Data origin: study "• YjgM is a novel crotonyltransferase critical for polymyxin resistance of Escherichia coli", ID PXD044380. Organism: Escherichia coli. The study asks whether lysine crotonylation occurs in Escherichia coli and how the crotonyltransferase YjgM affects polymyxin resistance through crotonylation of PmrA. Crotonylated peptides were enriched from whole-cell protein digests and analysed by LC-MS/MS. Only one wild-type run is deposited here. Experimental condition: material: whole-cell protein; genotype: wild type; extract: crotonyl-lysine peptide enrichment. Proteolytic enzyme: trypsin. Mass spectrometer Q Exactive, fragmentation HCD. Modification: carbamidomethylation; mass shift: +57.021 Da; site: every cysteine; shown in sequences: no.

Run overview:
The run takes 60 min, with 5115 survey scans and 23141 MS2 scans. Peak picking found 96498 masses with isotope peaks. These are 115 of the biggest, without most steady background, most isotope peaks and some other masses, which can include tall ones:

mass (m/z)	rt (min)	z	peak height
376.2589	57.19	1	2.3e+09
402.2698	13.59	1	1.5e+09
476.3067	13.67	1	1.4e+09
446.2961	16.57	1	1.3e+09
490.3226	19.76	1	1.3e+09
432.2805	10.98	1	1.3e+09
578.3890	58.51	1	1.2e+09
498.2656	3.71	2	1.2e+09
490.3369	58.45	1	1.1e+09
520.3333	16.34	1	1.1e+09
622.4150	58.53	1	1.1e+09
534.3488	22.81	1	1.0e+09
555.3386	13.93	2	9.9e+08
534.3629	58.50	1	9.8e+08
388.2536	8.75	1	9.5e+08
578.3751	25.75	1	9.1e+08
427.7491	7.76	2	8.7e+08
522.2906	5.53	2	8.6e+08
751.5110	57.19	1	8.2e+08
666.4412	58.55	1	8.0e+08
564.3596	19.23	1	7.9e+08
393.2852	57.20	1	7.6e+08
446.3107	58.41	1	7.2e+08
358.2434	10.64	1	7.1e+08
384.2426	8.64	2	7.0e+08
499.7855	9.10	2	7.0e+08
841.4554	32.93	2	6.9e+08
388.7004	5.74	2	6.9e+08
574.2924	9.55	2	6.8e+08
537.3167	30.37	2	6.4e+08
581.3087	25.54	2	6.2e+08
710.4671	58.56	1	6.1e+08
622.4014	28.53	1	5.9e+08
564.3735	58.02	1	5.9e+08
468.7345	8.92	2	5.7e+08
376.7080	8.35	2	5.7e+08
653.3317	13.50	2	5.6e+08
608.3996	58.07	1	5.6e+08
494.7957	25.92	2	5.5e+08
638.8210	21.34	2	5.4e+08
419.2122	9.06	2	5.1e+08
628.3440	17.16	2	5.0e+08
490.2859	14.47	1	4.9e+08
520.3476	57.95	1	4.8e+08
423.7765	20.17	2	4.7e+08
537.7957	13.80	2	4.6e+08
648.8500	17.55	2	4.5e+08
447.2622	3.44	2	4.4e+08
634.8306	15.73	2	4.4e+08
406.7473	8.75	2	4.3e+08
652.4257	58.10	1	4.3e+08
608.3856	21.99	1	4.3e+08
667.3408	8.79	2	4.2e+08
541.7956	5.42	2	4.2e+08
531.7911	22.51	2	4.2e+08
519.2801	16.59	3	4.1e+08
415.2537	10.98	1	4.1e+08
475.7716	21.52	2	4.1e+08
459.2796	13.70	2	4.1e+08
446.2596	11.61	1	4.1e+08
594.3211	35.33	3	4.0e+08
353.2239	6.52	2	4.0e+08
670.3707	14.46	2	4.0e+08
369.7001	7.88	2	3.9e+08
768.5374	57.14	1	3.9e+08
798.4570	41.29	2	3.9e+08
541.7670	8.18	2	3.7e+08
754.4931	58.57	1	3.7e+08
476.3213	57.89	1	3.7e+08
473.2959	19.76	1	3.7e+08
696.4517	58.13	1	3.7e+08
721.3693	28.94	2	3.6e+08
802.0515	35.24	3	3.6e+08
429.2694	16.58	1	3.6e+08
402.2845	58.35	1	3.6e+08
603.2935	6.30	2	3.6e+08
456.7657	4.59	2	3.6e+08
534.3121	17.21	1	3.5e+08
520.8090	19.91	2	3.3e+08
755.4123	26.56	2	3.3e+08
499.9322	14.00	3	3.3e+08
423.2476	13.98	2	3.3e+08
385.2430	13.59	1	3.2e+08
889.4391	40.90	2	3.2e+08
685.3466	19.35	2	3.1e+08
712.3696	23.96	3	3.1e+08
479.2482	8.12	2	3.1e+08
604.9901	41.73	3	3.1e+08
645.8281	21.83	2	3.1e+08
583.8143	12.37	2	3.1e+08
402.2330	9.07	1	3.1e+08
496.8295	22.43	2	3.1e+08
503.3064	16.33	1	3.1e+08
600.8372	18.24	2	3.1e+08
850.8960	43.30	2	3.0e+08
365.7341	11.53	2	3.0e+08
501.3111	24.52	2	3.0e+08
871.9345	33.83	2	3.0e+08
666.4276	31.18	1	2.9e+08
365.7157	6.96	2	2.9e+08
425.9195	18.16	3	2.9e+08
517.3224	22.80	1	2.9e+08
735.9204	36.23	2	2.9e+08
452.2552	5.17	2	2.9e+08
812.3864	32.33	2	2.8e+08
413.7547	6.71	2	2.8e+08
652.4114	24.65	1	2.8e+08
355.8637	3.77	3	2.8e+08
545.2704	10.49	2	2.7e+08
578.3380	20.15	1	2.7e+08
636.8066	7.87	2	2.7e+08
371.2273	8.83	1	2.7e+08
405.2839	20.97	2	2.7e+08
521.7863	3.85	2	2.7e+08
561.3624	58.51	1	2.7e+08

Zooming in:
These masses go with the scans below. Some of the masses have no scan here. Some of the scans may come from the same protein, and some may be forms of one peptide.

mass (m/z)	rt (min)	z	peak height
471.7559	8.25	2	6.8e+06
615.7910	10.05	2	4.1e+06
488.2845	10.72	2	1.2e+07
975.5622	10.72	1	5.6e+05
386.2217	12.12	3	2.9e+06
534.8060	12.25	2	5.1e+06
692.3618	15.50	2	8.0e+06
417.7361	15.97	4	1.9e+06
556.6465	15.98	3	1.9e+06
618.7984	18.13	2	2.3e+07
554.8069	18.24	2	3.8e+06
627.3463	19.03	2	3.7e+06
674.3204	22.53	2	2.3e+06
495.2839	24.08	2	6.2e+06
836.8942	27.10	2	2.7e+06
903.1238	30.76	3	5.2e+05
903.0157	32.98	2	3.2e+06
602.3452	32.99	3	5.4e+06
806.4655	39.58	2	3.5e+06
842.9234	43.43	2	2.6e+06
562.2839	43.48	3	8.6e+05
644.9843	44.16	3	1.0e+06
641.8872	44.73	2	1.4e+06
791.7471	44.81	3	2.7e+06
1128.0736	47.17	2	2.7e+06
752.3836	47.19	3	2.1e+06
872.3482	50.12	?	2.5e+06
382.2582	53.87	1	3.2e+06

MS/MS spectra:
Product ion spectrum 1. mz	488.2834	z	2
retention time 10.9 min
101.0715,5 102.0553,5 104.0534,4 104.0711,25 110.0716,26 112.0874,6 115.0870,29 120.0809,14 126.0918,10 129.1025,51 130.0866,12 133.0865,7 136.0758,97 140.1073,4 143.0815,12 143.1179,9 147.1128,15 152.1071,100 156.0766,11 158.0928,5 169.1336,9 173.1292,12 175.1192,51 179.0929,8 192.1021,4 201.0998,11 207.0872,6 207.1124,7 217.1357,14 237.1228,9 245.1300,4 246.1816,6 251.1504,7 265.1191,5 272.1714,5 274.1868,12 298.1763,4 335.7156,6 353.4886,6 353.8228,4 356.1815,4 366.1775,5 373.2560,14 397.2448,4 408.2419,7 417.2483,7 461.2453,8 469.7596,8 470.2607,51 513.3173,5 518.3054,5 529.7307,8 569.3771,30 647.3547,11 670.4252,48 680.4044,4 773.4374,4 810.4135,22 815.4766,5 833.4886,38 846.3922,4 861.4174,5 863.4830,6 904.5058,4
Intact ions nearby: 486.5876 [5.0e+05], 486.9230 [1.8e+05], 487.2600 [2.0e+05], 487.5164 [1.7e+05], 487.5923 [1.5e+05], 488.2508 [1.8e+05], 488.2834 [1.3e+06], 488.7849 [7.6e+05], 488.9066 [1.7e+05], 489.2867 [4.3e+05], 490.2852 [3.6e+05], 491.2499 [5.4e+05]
Proposed peptide: AAYTK[Crotonyl]VVR, probability 0.99
What each peak is: 175.1192 = y_1; 274.1868 = y_2; 373.2560 = y_3; 569.3771 = y_4; 670.4252 = y_5; 335.7156 = y_5^2; 833.4886 = y_6; 417.2483 = y_6^2; 143.0815 = b_2; 158.0928 = y_1-NH3; 815.4766 = y_6-H2O; 408.2419 = y_6-H2O^2; 115.0870 = a_2; 397.2448 = internal-TK[Crotonyl]V; 112.0874 = immonium R-NH3; 136.0758 = immonium Y

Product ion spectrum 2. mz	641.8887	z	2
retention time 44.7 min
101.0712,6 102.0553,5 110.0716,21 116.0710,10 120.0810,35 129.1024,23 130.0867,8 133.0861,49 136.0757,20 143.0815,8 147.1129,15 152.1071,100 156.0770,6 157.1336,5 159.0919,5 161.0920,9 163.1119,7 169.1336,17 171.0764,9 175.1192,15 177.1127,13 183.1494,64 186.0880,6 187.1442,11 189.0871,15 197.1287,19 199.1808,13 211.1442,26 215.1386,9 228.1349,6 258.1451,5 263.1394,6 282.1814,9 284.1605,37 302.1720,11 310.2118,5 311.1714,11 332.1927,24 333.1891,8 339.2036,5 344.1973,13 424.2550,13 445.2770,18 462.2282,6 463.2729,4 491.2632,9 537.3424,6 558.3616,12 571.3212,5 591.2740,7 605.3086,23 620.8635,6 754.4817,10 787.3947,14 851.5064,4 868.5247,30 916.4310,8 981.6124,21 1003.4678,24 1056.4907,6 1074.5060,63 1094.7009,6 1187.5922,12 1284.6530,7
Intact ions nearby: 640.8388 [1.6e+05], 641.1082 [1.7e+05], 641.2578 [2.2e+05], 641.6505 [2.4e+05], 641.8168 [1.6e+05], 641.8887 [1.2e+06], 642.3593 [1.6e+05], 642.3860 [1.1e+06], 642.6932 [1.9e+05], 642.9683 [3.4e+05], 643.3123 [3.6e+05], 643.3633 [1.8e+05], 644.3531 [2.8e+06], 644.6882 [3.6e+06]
Proposed peptide: STLLNK[Crotonyl]LLGQK, probability 0.99
What each peak is: 147.1129 = y_1; 332.1927 = y_3; 445.2770 = y_4; 558.3616 = y_5; 754.4817 = y_6; 868.5247 = y_7; 981.6124 = y_8; 1094.7009 = y_9; 189.0871 = b_2; 302.1720 = b_3; 129.1024 = y_1-H2O; 130.0867 = y_1-NH3; 258.1451 = y_2-NH3; 851.5064 = y_7-NH3; 171.0764 = b_2-H2O; 284.1605 = b_3-H2O; 161.0920 = a_2; 424.2550 = internal-LNK[Crotonyl]; 537.3424 = internal-LLNK[Crotonyl]; 101.0712 = immonium Q

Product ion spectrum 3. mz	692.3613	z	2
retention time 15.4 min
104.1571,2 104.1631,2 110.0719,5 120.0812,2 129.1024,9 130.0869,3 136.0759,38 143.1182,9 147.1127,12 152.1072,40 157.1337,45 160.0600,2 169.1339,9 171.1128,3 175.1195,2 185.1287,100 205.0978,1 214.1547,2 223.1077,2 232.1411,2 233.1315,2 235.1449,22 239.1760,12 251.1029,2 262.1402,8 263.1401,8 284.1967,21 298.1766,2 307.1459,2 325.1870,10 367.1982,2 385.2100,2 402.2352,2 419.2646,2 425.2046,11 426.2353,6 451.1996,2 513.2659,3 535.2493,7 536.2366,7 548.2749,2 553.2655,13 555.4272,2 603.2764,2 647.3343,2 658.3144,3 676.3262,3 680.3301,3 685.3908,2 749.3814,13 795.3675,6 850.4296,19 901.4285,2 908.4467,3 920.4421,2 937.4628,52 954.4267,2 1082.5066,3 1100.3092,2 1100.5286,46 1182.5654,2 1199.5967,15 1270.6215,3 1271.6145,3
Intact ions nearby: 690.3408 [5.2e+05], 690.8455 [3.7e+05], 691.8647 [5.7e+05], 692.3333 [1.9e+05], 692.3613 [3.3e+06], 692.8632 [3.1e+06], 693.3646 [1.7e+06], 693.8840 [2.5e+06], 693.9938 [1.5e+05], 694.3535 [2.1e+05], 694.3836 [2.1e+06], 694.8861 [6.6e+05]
Proposed peptide: LAVYSTK[Crotonyl]QYDK, probability 0.99
What each peak is: 147.1127 = y_1; 262.1402 = y_2; 425.2046 = y_3; 553.2655 = y_4; 749.3814 = y_5; 850.4296 = y_6; 937.4628 = y_7; 1100.5286 = y_8; 1199.5967 = y_9; 1270.6215 = y_10; 185.1287 = b_2; 284.1967 = b_3; 129.1024 = y_1-H2O; 130.0869 = y_1-NH3; 535.2493 = y_4-H2O; 536.2366 = y_4-NH3; 920.4421 = y_7-NH3; 1082.5066 = y_8-H2O; 1182.5654 = y_9-NH3; 157.1337 = a_2; 143.1182 = internal-AV-CO; 171.1128 = internal-AV; 223.1077 = internal-YS-CO; 235.1449 = internal-VY-CO; 251.1029 = internal-YS; 263.1401 = internal-VY; 298.1766 = internal-TK[Crotonyl]; 325.1870 = internal-K[Crotonyl]Q; 367.1982 = internal-STK[Crotonyl]-H2O; 385.2100 = internal-STK[Crotonyl]; 426.2353 = internal-TK[Crotonyl]Q; 513.2659 = internal-STK[Crotonyl]Q; 548.2749 = internal-YSTK[Crotonyl]; 603.2764 = internal-K[Crotonyl]QYD; 136.0759 = immonium Y; 1271.6145 = y_10 isotope

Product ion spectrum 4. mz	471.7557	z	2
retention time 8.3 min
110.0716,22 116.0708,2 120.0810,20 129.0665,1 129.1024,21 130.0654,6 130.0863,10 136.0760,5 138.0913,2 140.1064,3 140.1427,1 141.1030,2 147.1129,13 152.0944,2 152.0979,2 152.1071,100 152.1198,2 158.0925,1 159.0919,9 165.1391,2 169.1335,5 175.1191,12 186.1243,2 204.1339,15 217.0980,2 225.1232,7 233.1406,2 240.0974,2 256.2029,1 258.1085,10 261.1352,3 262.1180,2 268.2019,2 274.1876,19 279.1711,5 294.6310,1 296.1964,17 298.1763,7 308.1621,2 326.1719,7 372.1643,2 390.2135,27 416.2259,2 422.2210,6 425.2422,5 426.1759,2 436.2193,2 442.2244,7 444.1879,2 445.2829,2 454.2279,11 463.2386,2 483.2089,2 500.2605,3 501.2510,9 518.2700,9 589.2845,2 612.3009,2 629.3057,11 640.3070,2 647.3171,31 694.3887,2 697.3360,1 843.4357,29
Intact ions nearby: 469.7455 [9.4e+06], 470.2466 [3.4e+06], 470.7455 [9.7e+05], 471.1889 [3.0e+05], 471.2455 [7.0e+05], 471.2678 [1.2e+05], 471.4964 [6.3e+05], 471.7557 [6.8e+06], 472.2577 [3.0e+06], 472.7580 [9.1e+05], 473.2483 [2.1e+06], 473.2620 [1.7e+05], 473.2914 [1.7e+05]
Proposed peptide: VK[Crotonyl]EQWGK, probability 0.99
What each peak is: 147.1129 = y_1; 204.1339 = y_2; 390.2135 = y_3; 518.2700 = y_4; 647.3171 = y_5; 843.4357 = y_6; 422.2210 = y_6^2; 296.1964 = b_2; 425.2422 = b_3; 129.1024 = y_1-H2O; 130.0863 = y_1-NH3; 186.1243 = y_2-H2O; 500.2605 = y_4-H2O; 629.3057 = y_5-H2O; 279.1711 = b_2-NH3; 268.2019 = a_2; 463.2386 = prec-NH3^2; 372.1643 = internal-QWG; 426.1759 = internal-EQW-H2O; 436.2193 = internal-K[Crotonyl]EQ-H2O; 444.1879 = internal-EQW; 454.2279 = internal-K[Crotonyl]EQ; 640.3070 = internal-K[Crotonyl]EQW; 159.0919 = immonium W

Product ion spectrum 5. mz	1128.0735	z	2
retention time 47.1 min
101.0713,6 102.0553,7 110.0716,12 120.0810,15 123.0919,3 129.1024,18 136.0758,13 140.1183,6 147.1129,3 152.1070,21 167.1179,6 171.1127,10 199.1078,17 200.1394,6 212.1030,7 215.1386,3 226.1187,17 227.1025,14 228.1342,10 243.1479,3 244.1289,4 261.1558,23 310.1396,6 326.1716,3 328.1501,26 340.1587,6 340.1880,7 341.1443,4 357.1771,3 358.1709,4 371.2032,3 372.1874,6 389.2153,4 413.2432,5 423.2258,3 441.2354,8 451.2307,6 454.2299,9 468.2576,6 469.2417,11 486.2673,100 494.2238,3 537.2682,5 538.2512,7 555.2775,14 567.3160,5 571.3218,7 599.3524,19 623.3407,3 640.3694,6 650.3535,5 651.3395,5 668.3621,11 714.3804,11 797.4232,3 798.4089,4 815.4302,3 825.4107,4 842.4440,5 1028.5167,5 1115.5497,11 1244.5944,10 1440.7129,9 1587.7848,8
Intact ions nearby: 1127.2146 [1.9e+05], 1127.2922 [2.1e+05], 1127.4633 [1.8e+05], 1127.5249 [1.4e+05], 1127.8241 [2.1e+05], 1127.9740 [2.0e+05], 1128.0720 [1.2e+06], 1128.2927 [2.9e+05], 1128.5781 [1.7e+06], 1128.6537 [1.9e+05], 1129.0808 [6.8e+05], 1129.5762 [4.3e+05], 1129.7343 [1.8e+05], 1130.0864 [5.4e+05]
Proposed peptide: TPELNLFK[Crotonyl]ESWQDLPQNK, probability 0.99
What each peak is: 147.1129 = y_1; 261.1558 = y_2; 389.2153 = y_3; 486.2673 = y_4; 599.3524 = y_5; 714.3804 = y_6; 842.4440 = y_7; 1028.5167 = y_8; 1115.5497 = y_9; 1244.5944 = y_10; 1440.7129 = y_11; 1587.7848 = y_12; 199.1078 = b_2; 328.1501 = b_3; 441.2354 = b_4; 555.2775 = b_5; 668.3621 = b_6; 815.4302 = b_7; 129.1024 = y_1-H2O; 244.1289 = y_2-NH3; 371.2032 = y_3-H2O; 372.1874 = y_3-NH3; 468.2576 = y_4-H2O; 469.2417 = y_4-NH3; 825.4107 = y_7-NH3; 310.1396 = b_3-H2O; 423.2258 = b_4-H2O; 537.2682 = b_5-H2O; 538.2512 = b_5-NH3; 650.3535 = b_6-H2O; 651.3395 = b_6-NH3; 797.4232 = b_7-H2O; 798.4089 = b_7-NH3; 171.1127 = a_2; 413.2432 = a_4; 640.3694 = a_6; 200.1394 = internal-LN-CO; 226.1187 = internal-PQ; 227.1025 = internal-PE; 228.1342 = internal-LN; 326.1716 = internal-K[Crotonyl]E; 340.1880 = internal-PEL; 357.1771 = internal-ELN; 454.2299 = internal-PELN; 567.3160 = internal-PELNL; 571.3218 = internal-NLFK[Crotonyl]; 101.0713 = immonium Q; 102.0553 = immonium E; 120.0810 = immonium F

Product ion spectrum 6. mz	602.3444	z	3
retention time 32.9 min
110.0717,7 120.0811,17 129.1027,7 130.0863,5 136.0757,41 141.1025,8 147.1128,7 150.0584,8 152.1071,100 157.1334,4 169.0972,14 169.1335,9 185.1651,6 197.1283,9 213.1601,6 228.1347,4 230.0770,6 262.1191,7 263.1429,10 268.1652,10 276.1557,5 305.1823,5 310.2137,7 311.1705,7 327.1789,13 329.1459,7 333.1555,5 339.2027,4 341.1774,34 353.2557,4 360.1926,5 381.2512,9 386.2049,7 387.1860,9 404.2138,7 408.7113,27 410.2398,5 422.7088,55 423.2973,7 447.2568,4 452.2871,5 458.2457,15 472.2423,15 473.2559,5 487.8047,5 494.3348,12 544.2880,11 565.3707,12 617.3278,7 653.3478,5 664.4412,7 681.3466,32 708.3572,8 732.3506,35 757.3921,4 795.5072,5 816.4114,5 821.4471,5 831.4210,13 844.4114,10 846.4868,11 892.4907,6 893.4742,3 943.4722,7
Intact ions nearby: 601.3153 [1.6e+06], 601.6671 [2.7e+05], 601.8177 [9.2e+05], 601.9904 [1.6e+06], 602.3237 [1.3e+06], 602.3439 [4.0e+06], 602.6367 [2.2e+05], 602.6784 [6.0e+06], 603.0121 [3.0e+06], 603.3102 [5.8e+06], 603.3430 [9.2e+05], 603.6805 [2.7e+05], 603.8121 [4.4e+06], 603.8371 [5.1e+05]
Proposed peptide: APVILAVNK[Crotonyl]VDNVQEK, probability 0.99
What each peak is: 147.1128 = y_1; 276.1557 = y_2; 404.2138 = y_3; 617.3278 = y_5; 732.3506 = y_6; 831.4210 = y_7; 169.0972 = b_2; 268.1652 = b_3; 381.2512 = b_4; 494.3348 = b_5; 565.3707 = b_6; 664.4412 = b_7; 487.8047 = b_9^2; 129.1027 = y_1-H2O; 130.0863 = y_1-NH3; 386.2049 = y_3-H2O; 387.1860 = y_3-NH3; 821.4471 = b_15-NH3^2; 141.1025 = a_2; 353.2557 = a_4; 310.2137 = internal-PVI; 329.1459 = internal-VDN; 410.2398 = internal-VNK[Crotonyl]; 423.2973 = internal-PVIL

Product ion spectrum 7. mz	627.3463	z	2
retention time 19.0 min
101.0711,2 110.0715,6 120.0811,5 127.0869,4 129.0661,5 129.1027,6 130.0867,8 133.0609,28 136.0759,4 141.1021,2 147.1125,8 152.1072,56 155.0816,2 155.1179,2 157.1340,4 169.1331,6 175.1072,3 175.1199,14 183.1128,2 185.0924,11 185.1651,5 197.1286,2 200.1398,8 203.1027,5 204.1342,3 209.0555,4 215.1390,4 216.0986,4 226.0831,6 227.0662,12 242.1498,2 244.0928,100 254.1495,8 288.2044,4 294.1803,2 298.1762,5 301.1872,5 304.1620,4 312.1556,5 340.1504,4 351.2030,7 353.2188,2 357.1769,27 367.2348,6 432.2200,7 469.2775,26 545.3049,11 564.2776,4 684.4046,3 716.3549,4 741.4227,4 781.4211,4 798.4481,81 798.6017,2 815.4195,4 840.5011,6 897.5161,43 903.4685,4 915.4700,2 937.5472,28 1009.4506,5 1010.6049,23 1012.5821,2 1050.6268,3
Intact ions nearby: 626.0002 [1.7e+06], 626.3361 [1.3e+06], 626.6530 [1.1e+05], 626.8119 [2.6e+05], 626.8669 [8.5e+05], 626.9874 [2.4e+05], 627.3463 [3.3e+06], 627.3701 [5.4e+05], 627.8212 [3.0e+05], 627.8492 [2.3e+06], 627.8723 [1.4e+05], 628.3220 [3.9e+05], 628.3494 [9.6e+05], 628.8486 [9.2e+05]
Proposed peptide: DQLVGK[Crotonyl]IQER, probability 0.99
What each peak is: 175.1199 = y_1; 304.1620 = y_2; 432.2200 = y_3; 545.3049 = y_4; 741.4227 = y_5; 798.4481 = y_6; 897.5161 = y_7; 1010.6049 = y_8; 244.0928 = b_2; 357.1769 = b_3; 781.4211 = y_6-NH3; 226.0831 = b_2-H2O; 227.0662 = b_2-NH3; 340.1504 = b_3-NH3; 216.0986 = a_2; 242.1498 = internal-QL; 254.1495 = internal-GK[Crotonyl]; 353.2188 = internal-VGK[Crotonyl]; 367.2348 = internal-GK[Crotonyl]I; 101.0711 = immonium Q

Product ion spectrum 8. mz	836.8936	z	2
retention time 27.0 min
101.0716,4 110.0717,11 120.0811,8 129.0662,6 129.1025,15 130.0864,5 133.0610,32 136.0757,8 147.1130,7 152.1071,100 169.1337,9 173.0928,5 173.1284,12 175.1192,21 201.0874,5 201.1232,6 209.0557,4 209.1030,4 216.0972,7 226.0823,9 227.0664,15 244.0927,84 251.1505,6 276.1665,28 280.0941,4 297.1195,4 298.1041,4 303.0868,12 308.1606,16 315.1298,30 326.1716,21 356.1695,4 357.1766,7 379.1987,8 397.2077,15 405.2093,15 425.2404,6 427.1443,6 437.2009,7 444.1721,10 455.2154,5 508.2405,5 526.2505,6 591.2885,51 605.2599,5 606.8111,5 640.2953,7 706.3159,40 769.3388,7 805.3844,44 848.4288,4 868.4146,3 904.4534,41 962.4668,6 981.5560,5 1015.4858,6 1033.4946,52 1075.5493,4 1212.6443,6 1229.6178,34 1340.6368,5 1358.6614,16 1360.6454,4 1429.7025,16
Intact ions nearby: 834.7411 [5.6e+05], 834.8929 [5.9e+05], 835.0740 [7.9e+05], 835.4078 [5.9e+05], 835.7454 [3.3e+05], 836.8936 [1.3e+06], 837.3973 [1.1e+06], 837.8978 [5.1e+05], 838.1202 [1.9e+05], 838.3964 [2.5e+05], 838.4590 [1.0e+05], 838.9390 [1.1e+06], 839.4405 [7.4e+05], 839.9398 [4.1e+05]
Proposed peptide: DQAEK[Crotonyl]EVVDWETR, probability 0.99
What each peak is: 175.1192 = y_1; 276.1665 = y_2; 405.2093 = y_3; 591.2885 = y_4; 706.3159 = y_5; 805.3844 = y_6; 904.4534 = y_7; 1033.4946 = y_8; 1229.6178 = y_9; 1358.6614 = y_10; 1429.7025 = y_11; 244.0927 = b_2; 315.1298 = b_3; 444.1721 = b_4; 640.2953 = b_5; 769.3388 = b_6; 1015.4858 = y_8-H2O; 1340.6368 = y_10-H2O; 226.0823 = b_2-H2O; 227.0664 = b_2-NH3; 297.1195 = b_3-H2O; 298.1041 = b_3-NH3; 427.1443 = b_4-NH3; 216.0972 = a_2; 173.0928 = internal-AE-CO; 201.0874 = internal-AE; 308.1606 = internal-EK[Crotonyl]-H2O; 326.1716 = internal-EK[Crotonyl]; 379.1987 = internal-AEK[Crotonyl]-H2O; 397.2077 = internal-AEK[Crotonyl]; 425.2404 = internal-K[Crotonyl]EV; 437.2009 = internal-EK[Crotonyl]E-H2O; 455.2154 = internal-EK[Crotonyl]E; 526.2505 = internal-AEK[Crotonyl]E; 101.0716 = immonium Q

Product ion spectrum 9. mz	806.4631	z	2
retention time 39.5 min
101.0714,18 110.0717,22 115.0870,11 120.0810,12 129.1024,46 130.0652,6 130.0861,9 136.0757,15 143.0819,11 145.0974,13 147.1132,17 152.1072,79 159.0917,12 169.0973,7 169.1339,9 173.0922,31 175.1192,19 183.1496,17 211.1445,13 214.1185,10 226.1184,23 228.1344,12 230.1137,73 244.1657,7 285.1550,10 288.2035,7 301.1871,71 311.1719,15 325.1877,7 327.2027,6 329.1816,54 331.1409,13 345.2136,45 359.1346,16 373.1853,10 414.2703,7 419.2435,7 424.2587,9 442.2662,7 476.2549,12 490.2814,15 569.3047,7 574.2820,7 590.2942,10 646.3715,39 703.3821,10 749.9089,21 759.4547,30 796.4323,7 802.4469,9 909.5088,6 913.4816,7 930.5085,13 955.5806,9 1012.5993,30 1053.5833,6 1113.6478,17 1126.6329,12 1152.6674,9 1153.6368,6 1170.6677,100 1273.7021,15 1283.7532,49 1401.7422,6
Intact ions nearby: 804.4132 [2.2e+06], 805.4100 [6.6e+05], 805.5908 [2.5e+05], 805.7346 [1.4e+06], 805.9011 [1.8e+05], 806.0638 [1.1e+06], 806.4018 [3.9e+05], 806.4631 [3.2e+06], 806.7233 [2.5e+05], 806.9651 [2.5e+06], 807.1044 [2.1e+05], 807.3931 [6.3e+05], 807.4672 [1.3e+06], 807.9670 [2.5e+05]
Proposed peptide: TAGVIGTGK[Crotonyl]IGVAMLR, probability 0.99
What each peak is: 175.1192 = y_1; 288.2035 = y_2; 419.2435 = y_3; 490.2814 = y_4; 646.3715 = y_6; 759.4547 = y_7; 955.5806 = y_8; 1012.5993 = y_9; 1113.6478 = y_10; 1170.6677 = y_11; 1283.7532 = y_12; 173.0922 = b_2; 230.1137 = b_3; 329.1816 = b_4; 442.2662 = b_5; 1152.6674 = y_11-H2O; 1153.6368 = y_11-NH3; 311.1719 = b_4-H2O; 424.2587 = b_5-H2O; 145.0974 = a_2; 301.1871 = a_4; 414.2703 = a_5; 228.1344 = internal-AGV; 327.2027 = internal-GVIG

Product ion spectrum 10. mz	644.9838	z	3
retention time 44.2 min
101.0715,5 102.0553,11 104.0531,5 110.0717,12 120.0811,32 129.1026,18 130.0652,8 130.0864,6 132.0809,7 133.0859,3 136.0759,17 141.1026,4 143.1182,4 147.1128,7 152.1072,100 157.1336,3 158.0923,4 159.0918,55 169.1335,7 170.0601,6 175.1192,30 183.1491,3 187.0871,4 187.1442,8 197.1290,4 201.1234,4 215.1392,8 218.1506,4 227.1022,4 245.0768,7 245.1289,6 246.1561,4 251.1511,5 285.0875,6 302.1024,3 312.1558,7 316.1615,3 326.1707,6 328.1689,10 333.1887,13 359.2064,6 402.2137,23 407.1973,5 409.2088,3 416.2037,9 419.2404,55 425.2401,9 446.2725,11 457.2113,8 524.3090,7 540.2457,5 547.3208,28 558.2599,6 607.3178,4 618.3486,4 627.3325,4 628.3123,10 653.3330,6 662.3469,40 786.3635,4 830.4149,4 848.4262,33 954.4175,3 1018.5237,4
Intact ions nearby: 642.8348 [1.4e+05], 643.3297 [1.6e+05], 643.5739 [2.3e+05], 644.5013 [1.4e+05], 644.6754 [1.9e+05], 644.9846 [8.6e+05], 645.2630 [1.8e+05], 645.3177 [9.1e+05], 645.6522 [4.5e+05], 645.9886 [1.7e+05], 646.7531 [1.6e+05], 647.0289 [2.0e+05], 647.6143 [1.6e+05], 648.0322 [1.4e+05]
Proposed peptide: MK[Crotonyl]ETIDEGLWDTLSAR, probability 0.90
What each peak is: 175.1192 = y_1; 246.1561 = y_2; 333.1887 = y_3; 446.2725 = y_4; 547.3208 = y_5; 662.3469 = y_6; 848.4262 = y_7; 1018.5237 = y_9; 328.1689 = b_2; 457.2113 = b_3; 558.2599 = b_4; 786.3635 = b_6; 158.0923 = y_1-NH3; 316.1615 = y_3-NH3; 830.4149 = y_7-H2O; 416.2037 = y_7-NH3^2; 540.2457 = b_4-H2O; 653.3330 = b_5-H2O; 954.4175 = b_8-H2O; 102.0553 = immonium E; 104.0531 = immonium M; 159.0918 = immonium W

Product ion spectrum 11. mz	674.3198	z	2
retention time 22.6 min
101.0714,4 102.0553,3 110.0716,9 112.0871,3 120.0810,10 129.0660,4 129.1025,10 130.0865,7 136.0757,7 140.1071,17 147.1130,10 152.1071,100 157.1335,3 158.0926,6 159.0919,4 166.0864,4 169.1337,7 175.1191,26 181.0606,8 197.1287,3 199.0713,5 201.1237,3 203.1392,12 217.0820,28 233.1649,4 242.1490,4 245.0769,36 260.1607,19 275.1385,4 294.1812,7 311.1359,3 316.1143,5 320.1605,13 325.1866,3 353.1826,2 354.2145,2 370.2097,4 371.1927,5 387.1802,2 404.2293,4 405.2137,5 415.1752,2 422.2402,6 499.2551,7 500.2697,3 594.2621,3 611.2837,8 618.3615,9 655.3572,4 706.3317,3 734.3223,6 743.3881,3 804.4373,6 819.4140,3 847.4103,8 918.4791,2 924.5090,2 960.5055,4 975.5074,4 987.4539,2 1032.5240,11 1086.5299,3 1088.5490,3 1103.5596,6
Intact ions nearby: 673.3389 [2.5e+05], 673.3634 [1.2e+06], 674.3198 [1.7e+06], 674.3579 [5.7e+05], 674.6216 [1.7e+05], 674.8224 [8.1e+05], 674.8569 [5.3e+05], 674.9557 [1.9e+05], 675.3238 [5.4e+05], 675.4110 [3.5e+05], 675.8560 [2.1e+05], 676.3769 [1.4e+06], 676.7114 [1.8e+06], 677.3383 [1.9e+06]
Proposed peptide: DEAGGNWK[Crotonyl]QFK, probability 0.99
What each peak is: 147.1130 = y_1; 294.1812 = y_2; 422.2402 = y_3; 618.3615 = y_4; 804.4373 = y_5; 918.4791 = y_6; 975.5074 = y_7; 1032.5240 = y_8; 1103.5596 = y_9; 245.0769 = b_2; 316.1143 = b_3; 129.1025 = y_1-H2O; 130.0865 = y_1-NH3; 404.2293 = y_3-H2O; 405.2137 = y_3-NH3; 1086.5299 = y_9-NH3; 217.0820 = a_2; 415.1752 = internal-GGNW; 101.0714 = immonium Q; 102.0553 = immonium E; 120.0810 = immonium F; 159.0919 = immonium W

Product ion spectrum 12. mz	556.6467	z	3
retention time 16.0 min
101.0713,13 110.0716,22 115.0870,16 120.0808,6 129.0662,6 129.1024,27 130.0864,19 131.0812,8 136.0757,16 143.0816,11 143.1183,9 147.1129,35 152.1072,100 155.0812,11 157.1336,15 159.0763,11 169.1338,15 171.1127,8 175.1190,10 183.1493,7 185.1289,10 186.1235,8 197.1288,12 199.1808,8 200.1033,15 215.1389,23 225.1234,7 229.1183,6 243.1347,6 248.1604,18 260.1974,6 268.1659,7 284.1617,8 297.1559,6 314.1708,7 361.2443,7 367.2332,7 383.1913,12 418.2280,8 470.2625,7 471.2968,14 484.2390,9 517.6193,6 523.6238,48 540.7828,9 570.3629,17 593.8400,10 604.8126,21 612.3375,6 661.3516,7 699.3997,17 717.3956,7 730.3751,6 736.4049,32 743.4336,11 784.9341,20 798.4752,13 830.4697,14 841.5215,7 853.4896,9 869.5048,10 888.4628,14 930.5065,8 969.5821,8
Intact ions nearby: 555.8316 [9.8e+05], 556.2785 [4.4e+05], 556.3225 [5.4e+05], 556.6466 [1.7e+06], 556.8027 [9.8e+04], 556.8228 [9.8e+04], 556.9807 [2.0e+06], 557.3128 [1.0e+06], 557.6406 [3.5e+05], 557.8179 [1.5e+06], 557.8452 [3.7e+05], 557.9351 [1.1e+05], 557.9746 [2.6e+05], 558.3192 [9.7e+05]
Proposed peptide: VPGLDHK[Crotonyl]HNLQITK, probability 0.99
What each peak is: 147.1129 = y_1; 248.1604 = y_2; 361.2443 = y_3; 853.4896 = y_7; 593.8400 = y_9^2; 736.4049 = y_12^2; 784.9341 = y_13^2; 523.6238 = y_13^3; 197.1288 = b_2; 367.2332 = b_4; 129.1024 = y_1-H2O; 130.0864 = y_1-NH3; 471.2968 = y_4-H2O; 699.3997 = y_6-NH3; 169.1338 = a_2; 268.1659 = internal-PGL; 383.1913 = internal-PGLD; 101.0713 = immonium Q; 110.0716 = immonium H

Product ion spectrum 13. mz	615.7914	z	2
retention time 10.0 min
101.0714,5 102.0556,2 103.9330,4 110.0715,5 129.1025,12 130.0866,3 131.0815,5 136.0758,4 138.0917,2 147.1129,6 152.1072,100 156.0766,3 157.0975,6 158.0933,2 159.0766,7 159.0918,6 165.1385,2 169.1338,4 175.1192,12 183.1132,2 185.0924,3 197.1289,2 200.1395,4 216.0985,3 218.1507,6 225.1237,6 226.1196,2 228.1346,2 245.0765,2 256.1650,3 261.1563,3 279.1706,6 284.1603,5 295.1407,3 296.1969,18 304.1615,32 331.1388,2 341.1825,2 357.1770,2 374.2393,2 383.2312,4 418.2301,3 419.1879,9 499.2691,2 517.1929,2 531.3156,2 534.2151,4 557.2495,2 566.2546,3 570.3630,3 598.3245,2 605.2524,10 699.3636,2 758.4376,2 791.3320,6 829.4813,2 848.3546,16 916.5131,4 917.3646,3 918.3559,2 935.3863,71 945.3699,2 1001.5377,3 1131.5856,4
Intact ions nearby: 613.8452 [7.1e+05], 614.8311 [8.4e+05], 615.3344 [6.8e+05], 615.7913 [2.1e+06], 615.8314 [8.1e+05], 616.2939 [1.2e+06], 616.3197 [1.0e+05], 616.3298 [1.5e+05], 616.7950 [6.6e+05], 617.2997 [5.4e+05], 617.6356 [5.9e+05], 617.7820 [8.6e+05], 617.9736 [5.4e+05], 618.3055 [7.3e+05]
Proposed peptide: VK[Crotonyl]SGWADDER, probability 0.99
What each peak is: 175.1192 = y_1; 304.1615 = y_2; 419.1879 = y_3; 534.2151 = y_4; 605.2524 = y_5; 791.3320 = y_6; 848.3546 = y_7; 935.3863 = y_8; 566.2546 = y_9^2; 296.1969 = b_2; 383.2312 = b_3; 158.0933 = y_1-NH3; 517.1929 = y_4-NH3; 918.3559 = y_8-NH3; 557.2495 = y_9-H2O^2; 279.1706 = b_2-NH3; 245.0765 = internal-DE; 256.1650 = internal-K[Crotonyl]S-CO; 284.1603 = internal-K[Crotonyl]S; 331.1388 = internal-SGW; 341.1825 = internal-K[Crotonyl]SG; 102.0556 = immonium E; 159.0918 = immonium W

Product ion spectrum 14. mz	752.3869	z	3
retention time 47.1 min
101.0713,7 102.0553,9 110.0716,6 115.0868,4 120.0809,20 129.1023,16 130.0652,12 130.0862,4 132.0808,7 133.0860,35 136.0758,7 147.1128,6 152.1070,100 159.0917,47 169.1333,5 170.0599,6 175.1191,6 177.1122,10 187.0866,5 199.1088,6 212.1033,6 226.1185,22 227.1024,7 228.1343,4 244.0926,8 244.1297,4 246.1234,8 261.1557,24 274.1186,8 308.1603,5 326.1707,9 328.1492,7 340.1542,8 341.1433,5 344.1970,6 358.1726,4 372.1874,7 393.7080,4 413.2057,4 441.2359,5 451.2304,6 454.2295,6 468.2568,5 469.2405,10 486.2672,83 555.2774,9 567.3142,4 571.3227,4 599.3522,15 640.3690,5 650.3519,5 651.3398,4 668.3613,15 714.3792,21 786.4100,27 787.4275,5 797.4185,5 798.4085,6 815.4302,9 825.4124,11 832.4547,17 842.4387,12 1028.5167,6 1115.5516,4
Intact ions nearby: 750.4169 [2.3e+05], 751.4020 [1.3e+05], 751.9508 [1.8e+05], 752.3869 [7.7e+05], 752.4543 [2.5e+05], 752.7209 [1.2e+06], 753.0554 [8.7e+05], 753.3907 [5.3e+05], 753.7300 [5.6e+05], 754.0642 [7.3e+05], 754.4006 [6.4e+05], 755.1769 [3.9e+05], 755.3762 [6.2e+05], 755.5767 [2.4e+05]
Same neutral mass as scan 5, at another charge and at about the same time. Shared peaks include that scan's y_1, y_2, y_4, y_5, y_6, y_7, y_8 and y_9.
Proposed peptide: TPELNLFK[Crotonyl]ESWQDLPQNK, probability 0.99
What each peak is: 147.1128 = y_1; 261.1557 = y_2; 486.2672 = y_4; 599.3522 = y_5; 714.3792 = y_6; 842.4387 = y_7; 1028.5167 = y_8; 1115.5516 = y_9; 199.1088 = b_2; 328.1492 = b_3; 441.2359 = b_4; 555.2774 = b_5; 668.3613 = b_6; 815.4302 = b_7; 129.1023 = y_1-H2O; 130.0862 = y_1-NH3; 244.1297 = y_2-NH3; 372.1874 = y_3-NH3; 468.2568 = y_4-H2O; 469.2405 = y_4-NH3; 825.4124 = y_7-NH3; 413.2057 = y_7-NH3^2; 650.3519 = b_6-H2O; 651.3398 = b_6-NH3; 797.4185 = b_7-H2O; 798.4085 = b_7-NH3; 640.3690 = a_6; 226.1185 = internal-PQ; 227.1024 = internal-PE; 228.1343 = internal-LN; 244.0926 = internal-QD; 246.1234 = internal-SW-CO; 274.1186 = internal-SW; 308.1603 = internal-K[Crotonyl]E-H2O; 326.1707 = internal-K[Crotonyl]E; 344.1970 = internal-FK[Crotonyl]; 454.2295 = internal-PELN; 567.3142 = internal-PELNL; 571.3227 = internal-NLFK[Crotonyl]; 101.0713 = immonium Q; 102.0553 = immonium E; 120.0809 = immonium F; 159.0917 = immonium W

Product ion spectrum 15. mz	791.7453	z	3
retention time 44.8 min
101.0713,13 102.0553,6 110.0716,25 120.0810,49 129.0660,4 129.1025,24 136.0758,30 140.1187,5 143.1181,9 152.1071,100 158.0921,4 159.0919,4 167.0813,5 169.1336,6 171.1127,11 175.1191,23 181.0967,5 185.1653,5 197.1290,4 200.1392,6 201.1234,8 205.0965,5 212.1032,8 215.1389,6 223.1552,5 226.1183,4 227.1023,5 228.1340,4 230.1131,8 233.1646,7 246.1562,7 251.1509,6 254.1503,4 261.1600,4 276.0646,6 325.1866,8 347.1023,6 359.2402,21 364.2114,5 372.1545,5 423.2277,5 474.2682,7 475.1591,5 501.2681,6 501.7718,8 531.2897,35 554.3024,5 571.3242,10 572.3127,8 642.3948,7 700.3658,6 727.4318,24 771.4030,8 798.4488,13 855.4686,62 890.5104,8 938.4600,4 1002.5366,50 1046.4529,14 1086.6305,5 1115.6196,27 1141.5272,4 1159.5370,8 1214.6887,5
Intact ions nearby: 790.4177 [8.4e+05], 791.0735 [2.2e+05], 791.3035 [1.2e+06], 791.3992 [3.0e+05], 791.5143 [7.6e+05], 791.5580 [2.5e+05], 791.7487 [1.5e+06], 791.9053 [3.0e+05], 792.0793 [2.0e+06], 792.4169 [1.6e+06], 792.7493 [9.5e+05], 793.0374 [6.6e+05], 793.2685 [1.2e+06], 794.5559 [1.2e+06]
Proposed peptide: AVTQTAQACDLVIFGAK[Crotonyl]GDLAR, probability 0.99
What each peak is: 175.1191 = y_1; 246.1562 = y_2; 359.2402 = y_3; 474.2682 = y_4; 531.2897 = y_5; 364.2114 = y_6^2; 798.4488 = y_7; 855.4686 = y_8; 1002.5366 = y_9; 501.7718 = y_9^2; 1115.6196 = y_10; 1214.6887 = y_11; 171.1127 = b_2; 501.2681 = b_5; 700.3658 = b_7; 771.4030 = b_8; 1046.4529 = b_10; 1159.5370 = b_11; 158.0921 = y_1-NH3; 254.1503 = b_3-H2O; 1141.5272 = b_11-H2O; 143.1181 = a_2; 129.0660 = internal-GA; 201.1234 = internal-VT; 205.0965 = internal-FG; 212.1032 = internal-TQ-H2O; 230.1131 = internal-TQ; 233.1646 = internal-IF-CO; 261.1600 = internal-IF; 276.0646 = internal-CD; 325.1866 = internal-GAK[Crotonyl]; 347.1023 = internal-ACD; 475.1591 = internal-QACD; 101.0713 = immonium Q; 120.0810 = immonium F

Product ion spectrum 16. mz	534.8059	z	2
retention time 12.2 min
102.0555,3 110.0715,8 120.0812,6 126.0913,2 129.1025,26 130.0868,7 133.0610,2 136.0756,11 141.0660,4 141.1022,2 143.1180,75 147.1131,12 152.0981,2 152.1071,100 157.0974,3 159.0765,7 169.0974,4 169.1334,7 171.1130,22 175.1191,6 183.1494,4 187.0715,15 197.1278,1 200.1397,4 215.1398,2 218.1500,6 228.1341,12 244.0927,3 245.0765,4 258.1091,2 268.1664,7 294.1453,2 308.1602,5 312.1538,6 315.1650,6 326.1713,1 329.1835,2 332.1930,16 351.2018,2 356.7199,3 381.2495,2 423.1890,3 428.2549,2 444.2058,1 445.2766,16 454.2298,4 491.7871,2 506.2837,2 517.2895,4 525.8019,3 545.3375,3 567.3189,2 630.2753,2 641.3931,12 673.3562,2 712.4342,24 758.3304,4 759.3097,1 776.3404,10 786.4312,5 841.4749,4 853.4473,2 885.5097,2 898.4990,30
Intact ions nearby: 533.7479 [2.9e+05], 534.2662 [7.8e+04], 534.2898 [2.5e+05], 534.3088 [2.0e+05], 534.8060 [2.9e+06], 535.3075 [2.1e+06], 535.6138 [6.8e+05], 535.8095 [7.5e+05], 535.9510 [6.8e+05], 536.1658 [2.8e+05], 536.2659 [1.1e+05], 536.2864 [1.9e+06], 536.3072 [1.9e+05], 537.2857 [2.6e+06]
Proposed peptide: GLGEAK[Crotonyl]LNAK, probability 0.90
What each peak is: 147.1131 = y_1; 218.1500 = y_2; 332.1930 = y_3; 445.2766 = y_4; 641.3931 = y_5; 712.4342 = y_6; 356.7199 = y_6^2; 841.4749 = y_7; 898.4990 = y_8; 171.1130 = b_2; 228.1341 = b_3; 129.1025 = y_1-H2O; 130.0868 = y_1-NH3; 315.1650 = y_3-NH3; 428.2549 = y_4-NH3; 143.1180 = a_2; 200.1397 = a_3; 525.8019 = prec-H2O^2; 159.0765 = internal-GE-CO; 187.0715 = internal-GE; 258.1091 = internal-GEA; 268.1664 = internal-AK[Crotonyl]; 381.2495 = internal-AK[Crotonyl]L; 454.2298 = internal-GEAK[Crotonyl]; 102.0555 = immonium E

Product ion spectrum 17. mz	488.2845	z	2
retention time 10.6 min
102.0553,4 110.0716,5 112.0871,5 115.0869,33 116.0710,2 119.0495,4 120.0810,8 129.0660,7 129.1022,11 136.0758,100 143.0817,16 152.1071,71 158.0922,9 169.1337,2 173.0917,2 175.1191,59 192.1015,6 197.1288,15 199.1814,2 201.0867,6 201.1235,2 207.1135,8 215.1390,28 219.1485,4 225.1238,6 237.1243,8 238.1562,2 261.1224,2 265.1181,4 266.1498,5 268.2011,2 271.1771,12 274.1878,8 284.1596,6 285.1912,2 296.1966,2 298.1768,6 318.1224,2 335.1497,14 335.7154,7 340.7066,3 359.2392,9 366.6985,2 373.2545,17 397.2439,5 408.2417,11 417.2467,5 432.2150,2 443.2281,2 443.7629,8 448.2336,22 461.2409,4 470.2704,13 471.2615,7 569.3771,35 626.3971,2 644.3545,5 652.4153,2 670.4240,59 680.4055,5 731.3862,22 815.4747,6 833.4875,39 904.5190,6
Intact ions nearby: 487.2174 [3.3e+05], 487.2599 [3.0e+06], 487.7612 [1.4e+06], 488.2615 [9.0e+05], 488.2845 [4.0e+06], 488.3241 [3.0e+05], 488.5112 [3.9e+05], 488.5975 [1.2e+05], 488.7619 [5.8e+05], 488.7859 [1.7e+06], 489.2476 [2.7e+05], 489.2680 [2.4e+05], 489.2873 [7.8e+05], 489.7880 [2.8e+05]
Same precursor as scan 1 and at about the same time. Recurring here: that scan's y_1, y_2, y_3, y_4, y_5, y_5^2, y_6 and y_6^2.
Proposed peptide: AAYTK[Crotonyl]VVR, probability 0.99
What each peak is: 175.1191 = y_1; 274.1878 = y_2; 373.2545 = y_3; 569.3771 = y_4; 285.1912 = y_4^2; 670.4240 = y_5; 335.7154 = y_5^2; 833.4875 = y_6; 417.2467 = y_6^2; 904.5190 = y_7; 143.0817 = b_2; 158.0922 = y_1-NH3; 652.4153 = y_5-H2O; 815.4747 = y_6-H2O; 408.2417 = y_6-H2O^2; 443.7629 = y_7-H2O^2; 115.0869 = a_2; 237.1243 = internal-YT-CO; 265.1181 = internal-YT; 268.2011 = internal-K[Crotonyl]V-CO; 296.1966 = internal-K[Crotonyl]V; 298.1768 = internal-TK[Crotonyl]; 397.2439 = internal-TK[Crotonyl]V; 443.2281 = internal-YTK[Crotonyl]-H2O; 461.2409 = internal-YTK[Crotonyl]; 112.0871 = immonium R-NH3; 136.0758 = immonium Y

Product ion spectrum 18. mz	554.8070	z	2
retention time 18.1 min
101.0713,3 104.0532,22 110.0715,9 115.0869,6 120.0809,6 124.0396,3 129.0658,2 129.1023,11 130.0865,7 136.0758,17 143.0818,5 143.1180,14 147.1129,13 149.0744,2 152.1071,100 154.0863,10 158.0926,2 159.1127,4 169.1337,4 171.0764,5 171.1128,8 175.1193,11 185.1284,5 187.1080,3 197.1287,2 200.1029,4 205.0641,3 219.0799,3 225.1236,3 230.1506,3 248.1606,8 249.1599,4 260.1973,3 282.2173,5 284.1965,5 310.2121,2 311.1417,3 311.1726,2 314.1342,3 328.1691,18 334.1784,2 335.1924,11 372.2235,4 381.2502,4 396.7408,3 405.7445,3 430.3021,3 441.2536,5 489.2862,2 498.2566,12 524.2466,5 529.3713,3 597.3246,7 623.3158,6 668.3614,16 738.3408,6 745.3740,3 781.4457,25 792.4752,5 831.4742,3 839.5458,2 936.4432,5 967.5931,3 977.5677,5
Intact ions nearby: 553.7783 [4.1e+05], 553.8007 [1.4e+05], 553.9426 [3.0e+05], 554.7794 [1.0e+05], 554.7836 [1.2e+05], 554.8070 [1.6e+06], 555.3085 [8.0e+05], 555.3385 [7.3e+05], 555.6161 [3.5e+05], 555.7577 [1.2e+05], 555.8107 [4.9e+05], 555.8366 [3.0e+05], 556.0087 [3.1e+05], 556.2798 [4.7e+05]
Proposed peptide: MK[Crotonyl]LAVYSTK, probability 0.99
What each peak is: 147.1129 = y_1; 248.1606 = y_2; 335.1924 = y_3; 498.2566 = y_4; 597.3246 = y_5; 668.3614 = y_6; 781.4457 = y_7; 977.5677 = y_8; 489.2862 = y_8^2; 328.1691 = b_2; 441.2536 = b_3; 129.1023 = y_1-H2O; 130.0865 = y_1-NH3; 230.1506 = y_2-H2O; 311.1417 = b_2-NH3; 284.1965 = internal-LAV; 334.1784 = internal-AVY; 381.2502 = internal-K[Crotonyl]LA; 104.0532 = immonium M; 136.0758 = immonium Y

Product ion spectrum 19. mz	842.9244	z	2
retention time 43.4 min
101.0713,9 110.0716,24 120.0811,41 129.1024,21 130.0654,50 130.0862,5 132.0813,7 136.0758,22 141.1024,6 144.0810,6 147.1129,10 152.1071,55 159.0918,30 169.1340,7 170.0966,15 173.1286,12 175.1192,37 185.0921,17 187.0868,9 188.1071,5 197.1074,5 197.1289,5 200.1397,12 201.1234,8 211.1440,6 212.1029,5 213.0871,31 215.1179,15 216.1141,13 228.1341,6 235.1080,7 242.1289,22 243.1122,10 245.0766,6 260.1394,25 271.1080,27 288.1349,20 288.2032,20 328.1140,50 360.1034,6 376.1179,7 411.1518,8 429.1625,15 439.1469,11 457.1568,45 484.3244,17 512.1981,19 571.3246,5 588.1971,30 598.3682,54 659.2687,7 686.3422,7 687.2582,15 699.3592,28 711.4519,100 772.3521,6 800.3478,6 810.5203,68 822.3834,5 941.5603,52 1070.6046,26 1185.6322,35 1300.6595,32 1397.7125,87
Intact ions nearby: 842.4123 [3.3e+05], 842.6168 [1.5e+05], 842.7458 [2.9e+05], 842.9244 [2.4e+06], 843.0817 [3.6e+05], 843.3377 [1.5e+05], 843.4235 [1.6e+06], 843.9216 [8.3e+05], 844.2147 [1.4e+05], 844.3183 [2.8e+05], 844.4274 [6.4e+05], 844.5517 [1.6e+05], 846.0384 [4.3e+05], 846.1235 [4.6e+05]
Proposed peptide: WTPDDEMVLNK[Crotonyl]LR, probability 0.99
What each peak is: 175.1192 = y_1; 288.2032 = y_2; 484.3244 = y_3; 598.3682 = y_4; 711.4519 = y_5; 810.5203 = y_6; 941.5603 = y_7; 1070.6046 = y_8; 1185.6322 = y_9; 1300.6595 = y_10; 1397.7125 = y_11; 699.3592 = y_11^2; 288.1349 = b_2; 260.1394 = a_2; 185.0921 = internal-PD-CO; 200.1397 = internal-LN-CO; 213.0871 = internal-PD; 228.1341 = internal-LN; 245.0766 = internal-DE; 328.1140 = internal-PDD; 360.1034 = internal-DDE; 376.1179 = internal-DEM; 429.1625 = internal-TPDD; 457.1568 = internal-PDDE; 588.1971 = internal-PDDEM; 159.0918 = immonium W

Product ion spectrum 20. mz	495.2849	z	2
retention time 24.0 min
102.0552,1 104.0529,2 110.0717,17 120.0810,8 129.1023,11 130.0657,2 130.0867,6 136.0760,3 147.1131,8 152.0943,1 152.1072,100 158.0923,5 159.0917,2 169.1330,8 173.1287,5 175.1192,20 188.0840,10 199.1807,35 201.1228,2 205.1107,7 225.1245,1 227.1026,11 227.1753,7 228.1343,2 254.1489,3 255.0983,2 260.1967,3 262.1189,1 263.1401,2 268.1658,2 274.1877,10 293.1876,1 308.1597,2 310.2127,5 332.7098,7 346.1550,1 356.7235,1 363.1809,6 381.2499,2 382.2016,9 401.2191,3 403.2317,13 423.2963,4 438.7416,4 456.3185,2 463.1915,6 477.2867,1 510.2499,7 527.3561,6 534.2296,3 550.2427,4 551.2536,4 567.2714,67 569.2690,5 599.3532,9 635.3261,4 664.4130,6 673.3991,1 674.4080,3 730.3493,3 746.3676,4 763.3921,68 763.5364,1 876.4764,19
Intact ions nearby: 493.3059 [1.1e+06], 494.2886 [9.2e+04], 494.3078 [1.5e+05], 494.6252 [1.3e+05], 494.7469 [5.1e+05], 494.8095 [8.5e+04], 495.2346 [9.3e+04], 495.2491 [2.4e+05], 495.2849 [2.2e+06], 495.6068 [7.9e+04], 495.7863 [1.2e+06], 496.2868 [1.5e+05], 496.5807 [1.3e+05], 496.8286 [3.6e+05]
Proposed peptide: ILK[Crotonyl]GFGMR, probability 0.99
What each peak is: 175.1192 = y_1; 363.1809 = y_3; 510.2499 = y_4; 567.2714 = y_5; 763.3921 = y_6; 382.2016 = y_6^2; 876.4764 = y_7; 438.7416 = y_7^2; 227.1753 = b_2; 423.2963 = b_3; 158.0923 = y_1-NH3; 346.1550 = y_3-NH3; 550.2427 = y_5-NH3; 746.3676 = y_6-NH3; 199.1807 = a_2; 254.1489 = internal-K[Crotonyl]G; 262.1189 = internal-GFG; 310.2127 = internal-LK[Crotonyl]; 401.2191 = internal-K[Crotonyl]GF; 104.0529 = immonium M; 120.0810 = immonium F

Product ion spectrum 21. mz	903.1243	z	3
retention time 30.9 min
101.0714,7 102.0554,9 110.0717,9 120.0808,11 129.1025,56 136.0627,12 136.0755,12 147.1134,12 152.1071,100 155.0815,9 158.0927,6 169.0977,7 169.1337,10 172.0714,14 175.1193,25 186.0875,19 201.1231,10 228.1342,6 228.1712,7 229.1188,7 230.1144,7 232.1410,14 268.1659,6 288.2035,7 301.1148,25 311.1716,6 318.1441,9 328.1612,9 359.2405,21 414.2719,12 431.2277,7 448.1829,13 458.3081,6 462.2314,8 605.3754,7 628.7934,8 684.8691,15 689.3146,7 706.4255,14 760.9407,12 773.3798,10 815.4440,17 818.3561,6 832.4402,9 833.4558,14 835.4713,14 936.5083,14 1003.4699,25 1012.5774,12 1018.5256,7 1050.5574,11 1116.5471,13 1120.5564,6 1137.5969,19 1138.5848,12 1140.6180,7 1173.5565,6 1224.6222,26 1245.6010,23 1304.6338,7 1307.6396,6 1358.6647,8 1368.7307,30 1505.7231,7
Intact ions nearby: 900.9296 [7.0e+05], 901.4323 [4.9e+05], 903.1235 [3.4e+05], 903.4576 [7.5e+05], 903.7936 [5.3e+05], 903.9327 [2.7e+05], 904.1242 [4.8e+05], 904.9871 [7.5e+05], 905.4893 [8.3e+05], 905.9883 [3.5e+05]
Proposed peptide: KVPGYLEEEGANK[Crotonyl]SSNTETFVAIR, probability 0.98
What each peak is: 175.1193 = y_1; 288.2035 = y_2; 359.2405 = y_3; 458.3081 = y_4; 605.3754 = y_5; 706.4255 = y_6; 835.4713 = y_7; 936.5083 = y_8; 1050.5574 = y_9; 1137.5969 = y_10; 1224.6222 = y_11; 228.1712 = b_2; 158.0927 = y_1-NH3; 1120.5564 = y_10-NH3; 318.1441 = internal-PGY; 431.2277 = internal-PGYL; 689.3146 = internal-PGYLEE; 102.0554 = immonium E; 120.0808 = immonium F; 136.0755 = immonium Y

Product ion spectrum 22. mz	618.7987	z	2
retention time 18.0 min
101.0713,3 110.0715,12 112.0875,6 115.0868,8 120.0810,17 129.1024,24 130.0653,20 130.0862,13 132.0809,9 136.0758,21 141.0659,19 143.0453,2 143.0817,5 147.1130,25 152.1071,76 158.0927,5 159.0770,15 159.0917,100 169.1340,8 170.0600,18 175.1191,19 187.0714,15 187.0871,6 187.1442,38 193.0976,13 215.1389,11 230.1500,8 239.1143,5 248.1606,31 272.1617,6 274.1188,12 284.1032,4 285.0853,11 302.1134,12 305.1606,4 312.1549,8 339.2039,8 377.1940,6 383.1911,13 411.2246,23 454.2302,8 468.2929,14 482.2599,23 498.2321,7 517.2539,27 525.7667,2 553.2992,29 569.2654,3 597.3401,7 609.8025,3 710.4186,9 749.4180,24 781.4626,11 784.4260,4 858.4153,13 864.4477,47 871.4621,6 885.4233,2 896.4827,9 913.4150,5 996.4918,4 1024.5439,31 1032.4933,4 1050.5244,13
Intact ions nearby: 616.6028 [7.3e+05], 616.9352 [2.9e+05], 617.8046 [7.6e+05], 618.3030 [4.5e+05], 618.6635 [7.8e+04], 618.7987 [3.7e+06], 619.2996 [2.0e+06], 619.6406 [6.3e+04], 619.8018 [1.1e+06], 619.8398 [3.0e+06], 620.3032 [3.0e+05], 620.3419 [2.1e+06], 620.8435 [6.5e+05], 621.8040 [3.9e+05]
Proposed peptide: ADWDK[Crotonyl]AAYTK, probability 0.99
What each peak is: 147.1130 = y_1; 248.1606 = y_2; 411.2246 = y_3; 482.2599 = y_4; 553.2992 = y_5; 749.4180 = y_6; 864.4477 = y_7; 1050.5244 = y_8; 525.7667 = y_8^2; 187.0714 = b_2; 129.1024 = y_1-H2O; 130.0862 = y_1-NH3; 230.1500 = y_2-H2O; 517.2539 = y_8-NH3^2; 159.0770 = a_2; 115.0868 = internal-AA-CO; 143.0817 = internal-AA; 274.1188 = internal-DW-CO; 302.1134 = internal-DW; 312.1549 = internal-DK[Crotonyl]; 339.2039 = internal-K[Crotonyl]AA; 383.1911 = internal-DK[Crotonyl]A; 454.2302 = internal-DK[Crotonyl]AA; 498.2321 = internal-WDK[Crotonyl]; 136.0758 = immonium Y; 159.0917 = immonium W

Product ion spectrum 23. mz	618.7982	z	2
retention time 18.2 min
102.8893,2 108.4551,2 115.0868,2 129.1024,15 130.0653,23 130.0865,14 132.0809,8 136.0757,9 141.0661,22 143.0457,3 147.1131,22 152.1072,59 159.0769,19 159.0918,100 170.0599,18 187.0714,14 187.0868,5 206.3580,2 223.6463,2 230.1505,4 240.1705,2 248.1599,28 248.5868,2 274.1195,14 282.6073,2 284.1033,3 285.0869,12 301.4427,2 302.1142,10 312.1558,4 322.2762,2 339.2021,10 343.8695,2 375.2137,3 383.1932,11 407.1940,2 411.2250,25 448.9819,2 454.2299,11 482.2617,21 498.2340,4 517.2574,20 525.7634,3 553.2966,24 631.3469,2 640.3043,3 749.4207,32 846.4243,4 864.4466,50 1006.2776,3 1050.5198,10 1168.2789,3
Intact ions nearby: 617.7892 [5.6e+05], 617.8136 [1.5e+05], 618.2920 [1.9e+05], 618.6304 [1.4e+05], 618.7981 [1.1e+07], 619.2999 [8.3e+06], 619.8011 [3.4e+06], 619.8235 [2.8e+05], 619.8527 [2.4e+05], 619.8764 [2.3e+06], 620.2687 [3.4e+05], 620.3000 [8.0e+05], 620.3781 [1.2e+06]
Same precursor as scan 22 and at about the same time. Shared peaks include scan 22's y_2, y_3, y_4, y_5, y_6, y_7, y_8 and y_8^2.
Proposed peptide: ADWDK[Crotonyl]AAYTK, probability 0.99
What each peak is: 147.1131 = y_1; 248.1599 = y_2; 411.2250 = y_3; 482.2617 = y_4; 553.2966 = y_5; 749.4207 = y_6; 375.2137 = y_6^2; 864.4466 = y_7; 1050.5198 = y_8; 525.7634 = y_8^2; 187.0714 = b_2; 129.1024 = y_1-H2O; 130.0865 = y_1-NH3; 230.1505 = y_2-H2O; 517.2574 = y_8-NH3^2; 159.0769 = a_2; 274.1195 = internal-DW-CO; 302.1142 = internal-DW; 312.1558 = internal-DK[Crotonyl]; 339.2021 = internal-K[Crotonyl]AA; 383.1932 = internal-DK[Crotonyl]A; 407.1940 = internal-AAYT; 454.2299 = internal-DK[Crotonyl]AA; 498.2340 = internal-WDK[Crotonyl]; 136.0757 = immonium Y; 159.0918 = immonium W

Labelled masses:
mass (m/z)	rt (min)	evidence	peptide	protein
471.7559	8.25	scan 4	VK[Crotonyl]EQWGK	yjbJ
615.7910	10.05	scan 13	VK[Crotonyl]SGWADDER	era
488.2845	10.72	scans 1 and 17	AAYTK[Crotonyl]VVR	zwf
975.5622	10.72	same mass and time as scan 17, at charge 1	AAYTK[Crotonyl]VVR	zwf
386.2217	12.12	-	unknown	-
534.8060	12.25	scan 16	GLGEAK[Crotonyl]LNAK	zwf
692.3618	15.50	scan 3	LAVYSTK[Crotonyl]QYDK	ldhA
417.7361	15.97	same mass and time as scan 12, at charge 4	VPGLDHK[Crotonyl]HNLQITK	zwf
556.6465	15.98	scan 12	VPGLDHK[Crotonyl]HNLQITK	zwf
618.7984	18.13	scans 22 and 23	ADWDK[Crotonyl]AAYTK	zwf
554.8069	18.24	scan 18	MK[Crotonyl]LAVYSTK	ldhA
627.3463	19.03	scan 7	DQLVGK[Crotonyl]IQER	yjbJ
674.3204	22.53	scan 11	DEAGGNWK[Crotonyl]QFK	yjbJ
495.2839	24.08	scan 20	ILK[Crotonyl]GFGMR	ldhA
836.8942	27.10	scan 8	DQAEK[Crotonyl]EVVDWETR	yjbJ
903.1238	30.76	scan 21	KVPGYLEEEGANK[Crotonyl]SSNTETFVAIR	zwf
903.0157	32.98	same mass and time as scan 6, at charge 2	APVILAVNK[Crotonyl]VDNVQEK	era
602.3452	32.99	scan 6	APVILAVNK[Crotonyl]VDNVQEK	era
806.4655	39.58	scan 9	TAGVIGTGK[Crotonyl]IGVAMLR	ldhA
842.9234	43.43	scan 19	WTPDDEMVLNK[Crotonyl]LR	era
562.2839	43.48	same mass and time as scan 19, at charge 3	WTPDDEMVLNK[Crotonyl]LR	era
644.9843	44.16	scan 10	MK[Crotonyl]ETIDEGLWDTLSAR	zwf
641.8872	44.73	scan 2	STLLNK[Crotonyl]LLGQK	era
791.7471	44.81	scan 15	AVTQTAQACDLVIFGAK[Crotonyl]GDLAR	zwf
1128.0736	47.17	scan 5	TPELNLFK[Crotonyl]ESWQDLPQNK	zwf
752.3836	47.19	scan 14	TPELNLFK[Crotonyl]ESWQDLPQNK	zwf
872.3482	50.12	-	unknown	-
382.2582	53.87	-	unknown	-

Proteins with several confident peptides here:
- Scans 1, 5, 10, 12, 14, 15, 16, 17, 21, 22 and 23: 8 peptides of Glucose-6-phosphate 1-dehydrogenase (zwf, P0AC53). These scans cover residues 2-23, 51-63, 70-85, 130-139, 297-320, 354-371 and 390-403 of its 491 residues.
- Scans 2, 6, 13 and 19: 4 peptides of GTPase Era (era, P58070). These scans cover residues 22-32, 101-113, 117-132 and 281-290 of its 301 residues.
- Scans 3, 9, 18 and 20: 4 peptides of D-lactate dehydrogenase (ldhA, P52643). These scans cover residues 1-13 and 146-169 of its 329 residues.
- Scans 4, 7, 8 and 11: 4 peptides of UPF0337 protein YjbJ (yjbJ, P68207). These scans cover residues 4-14, 17-23, 37-46 and 52-64 of its 69 residues.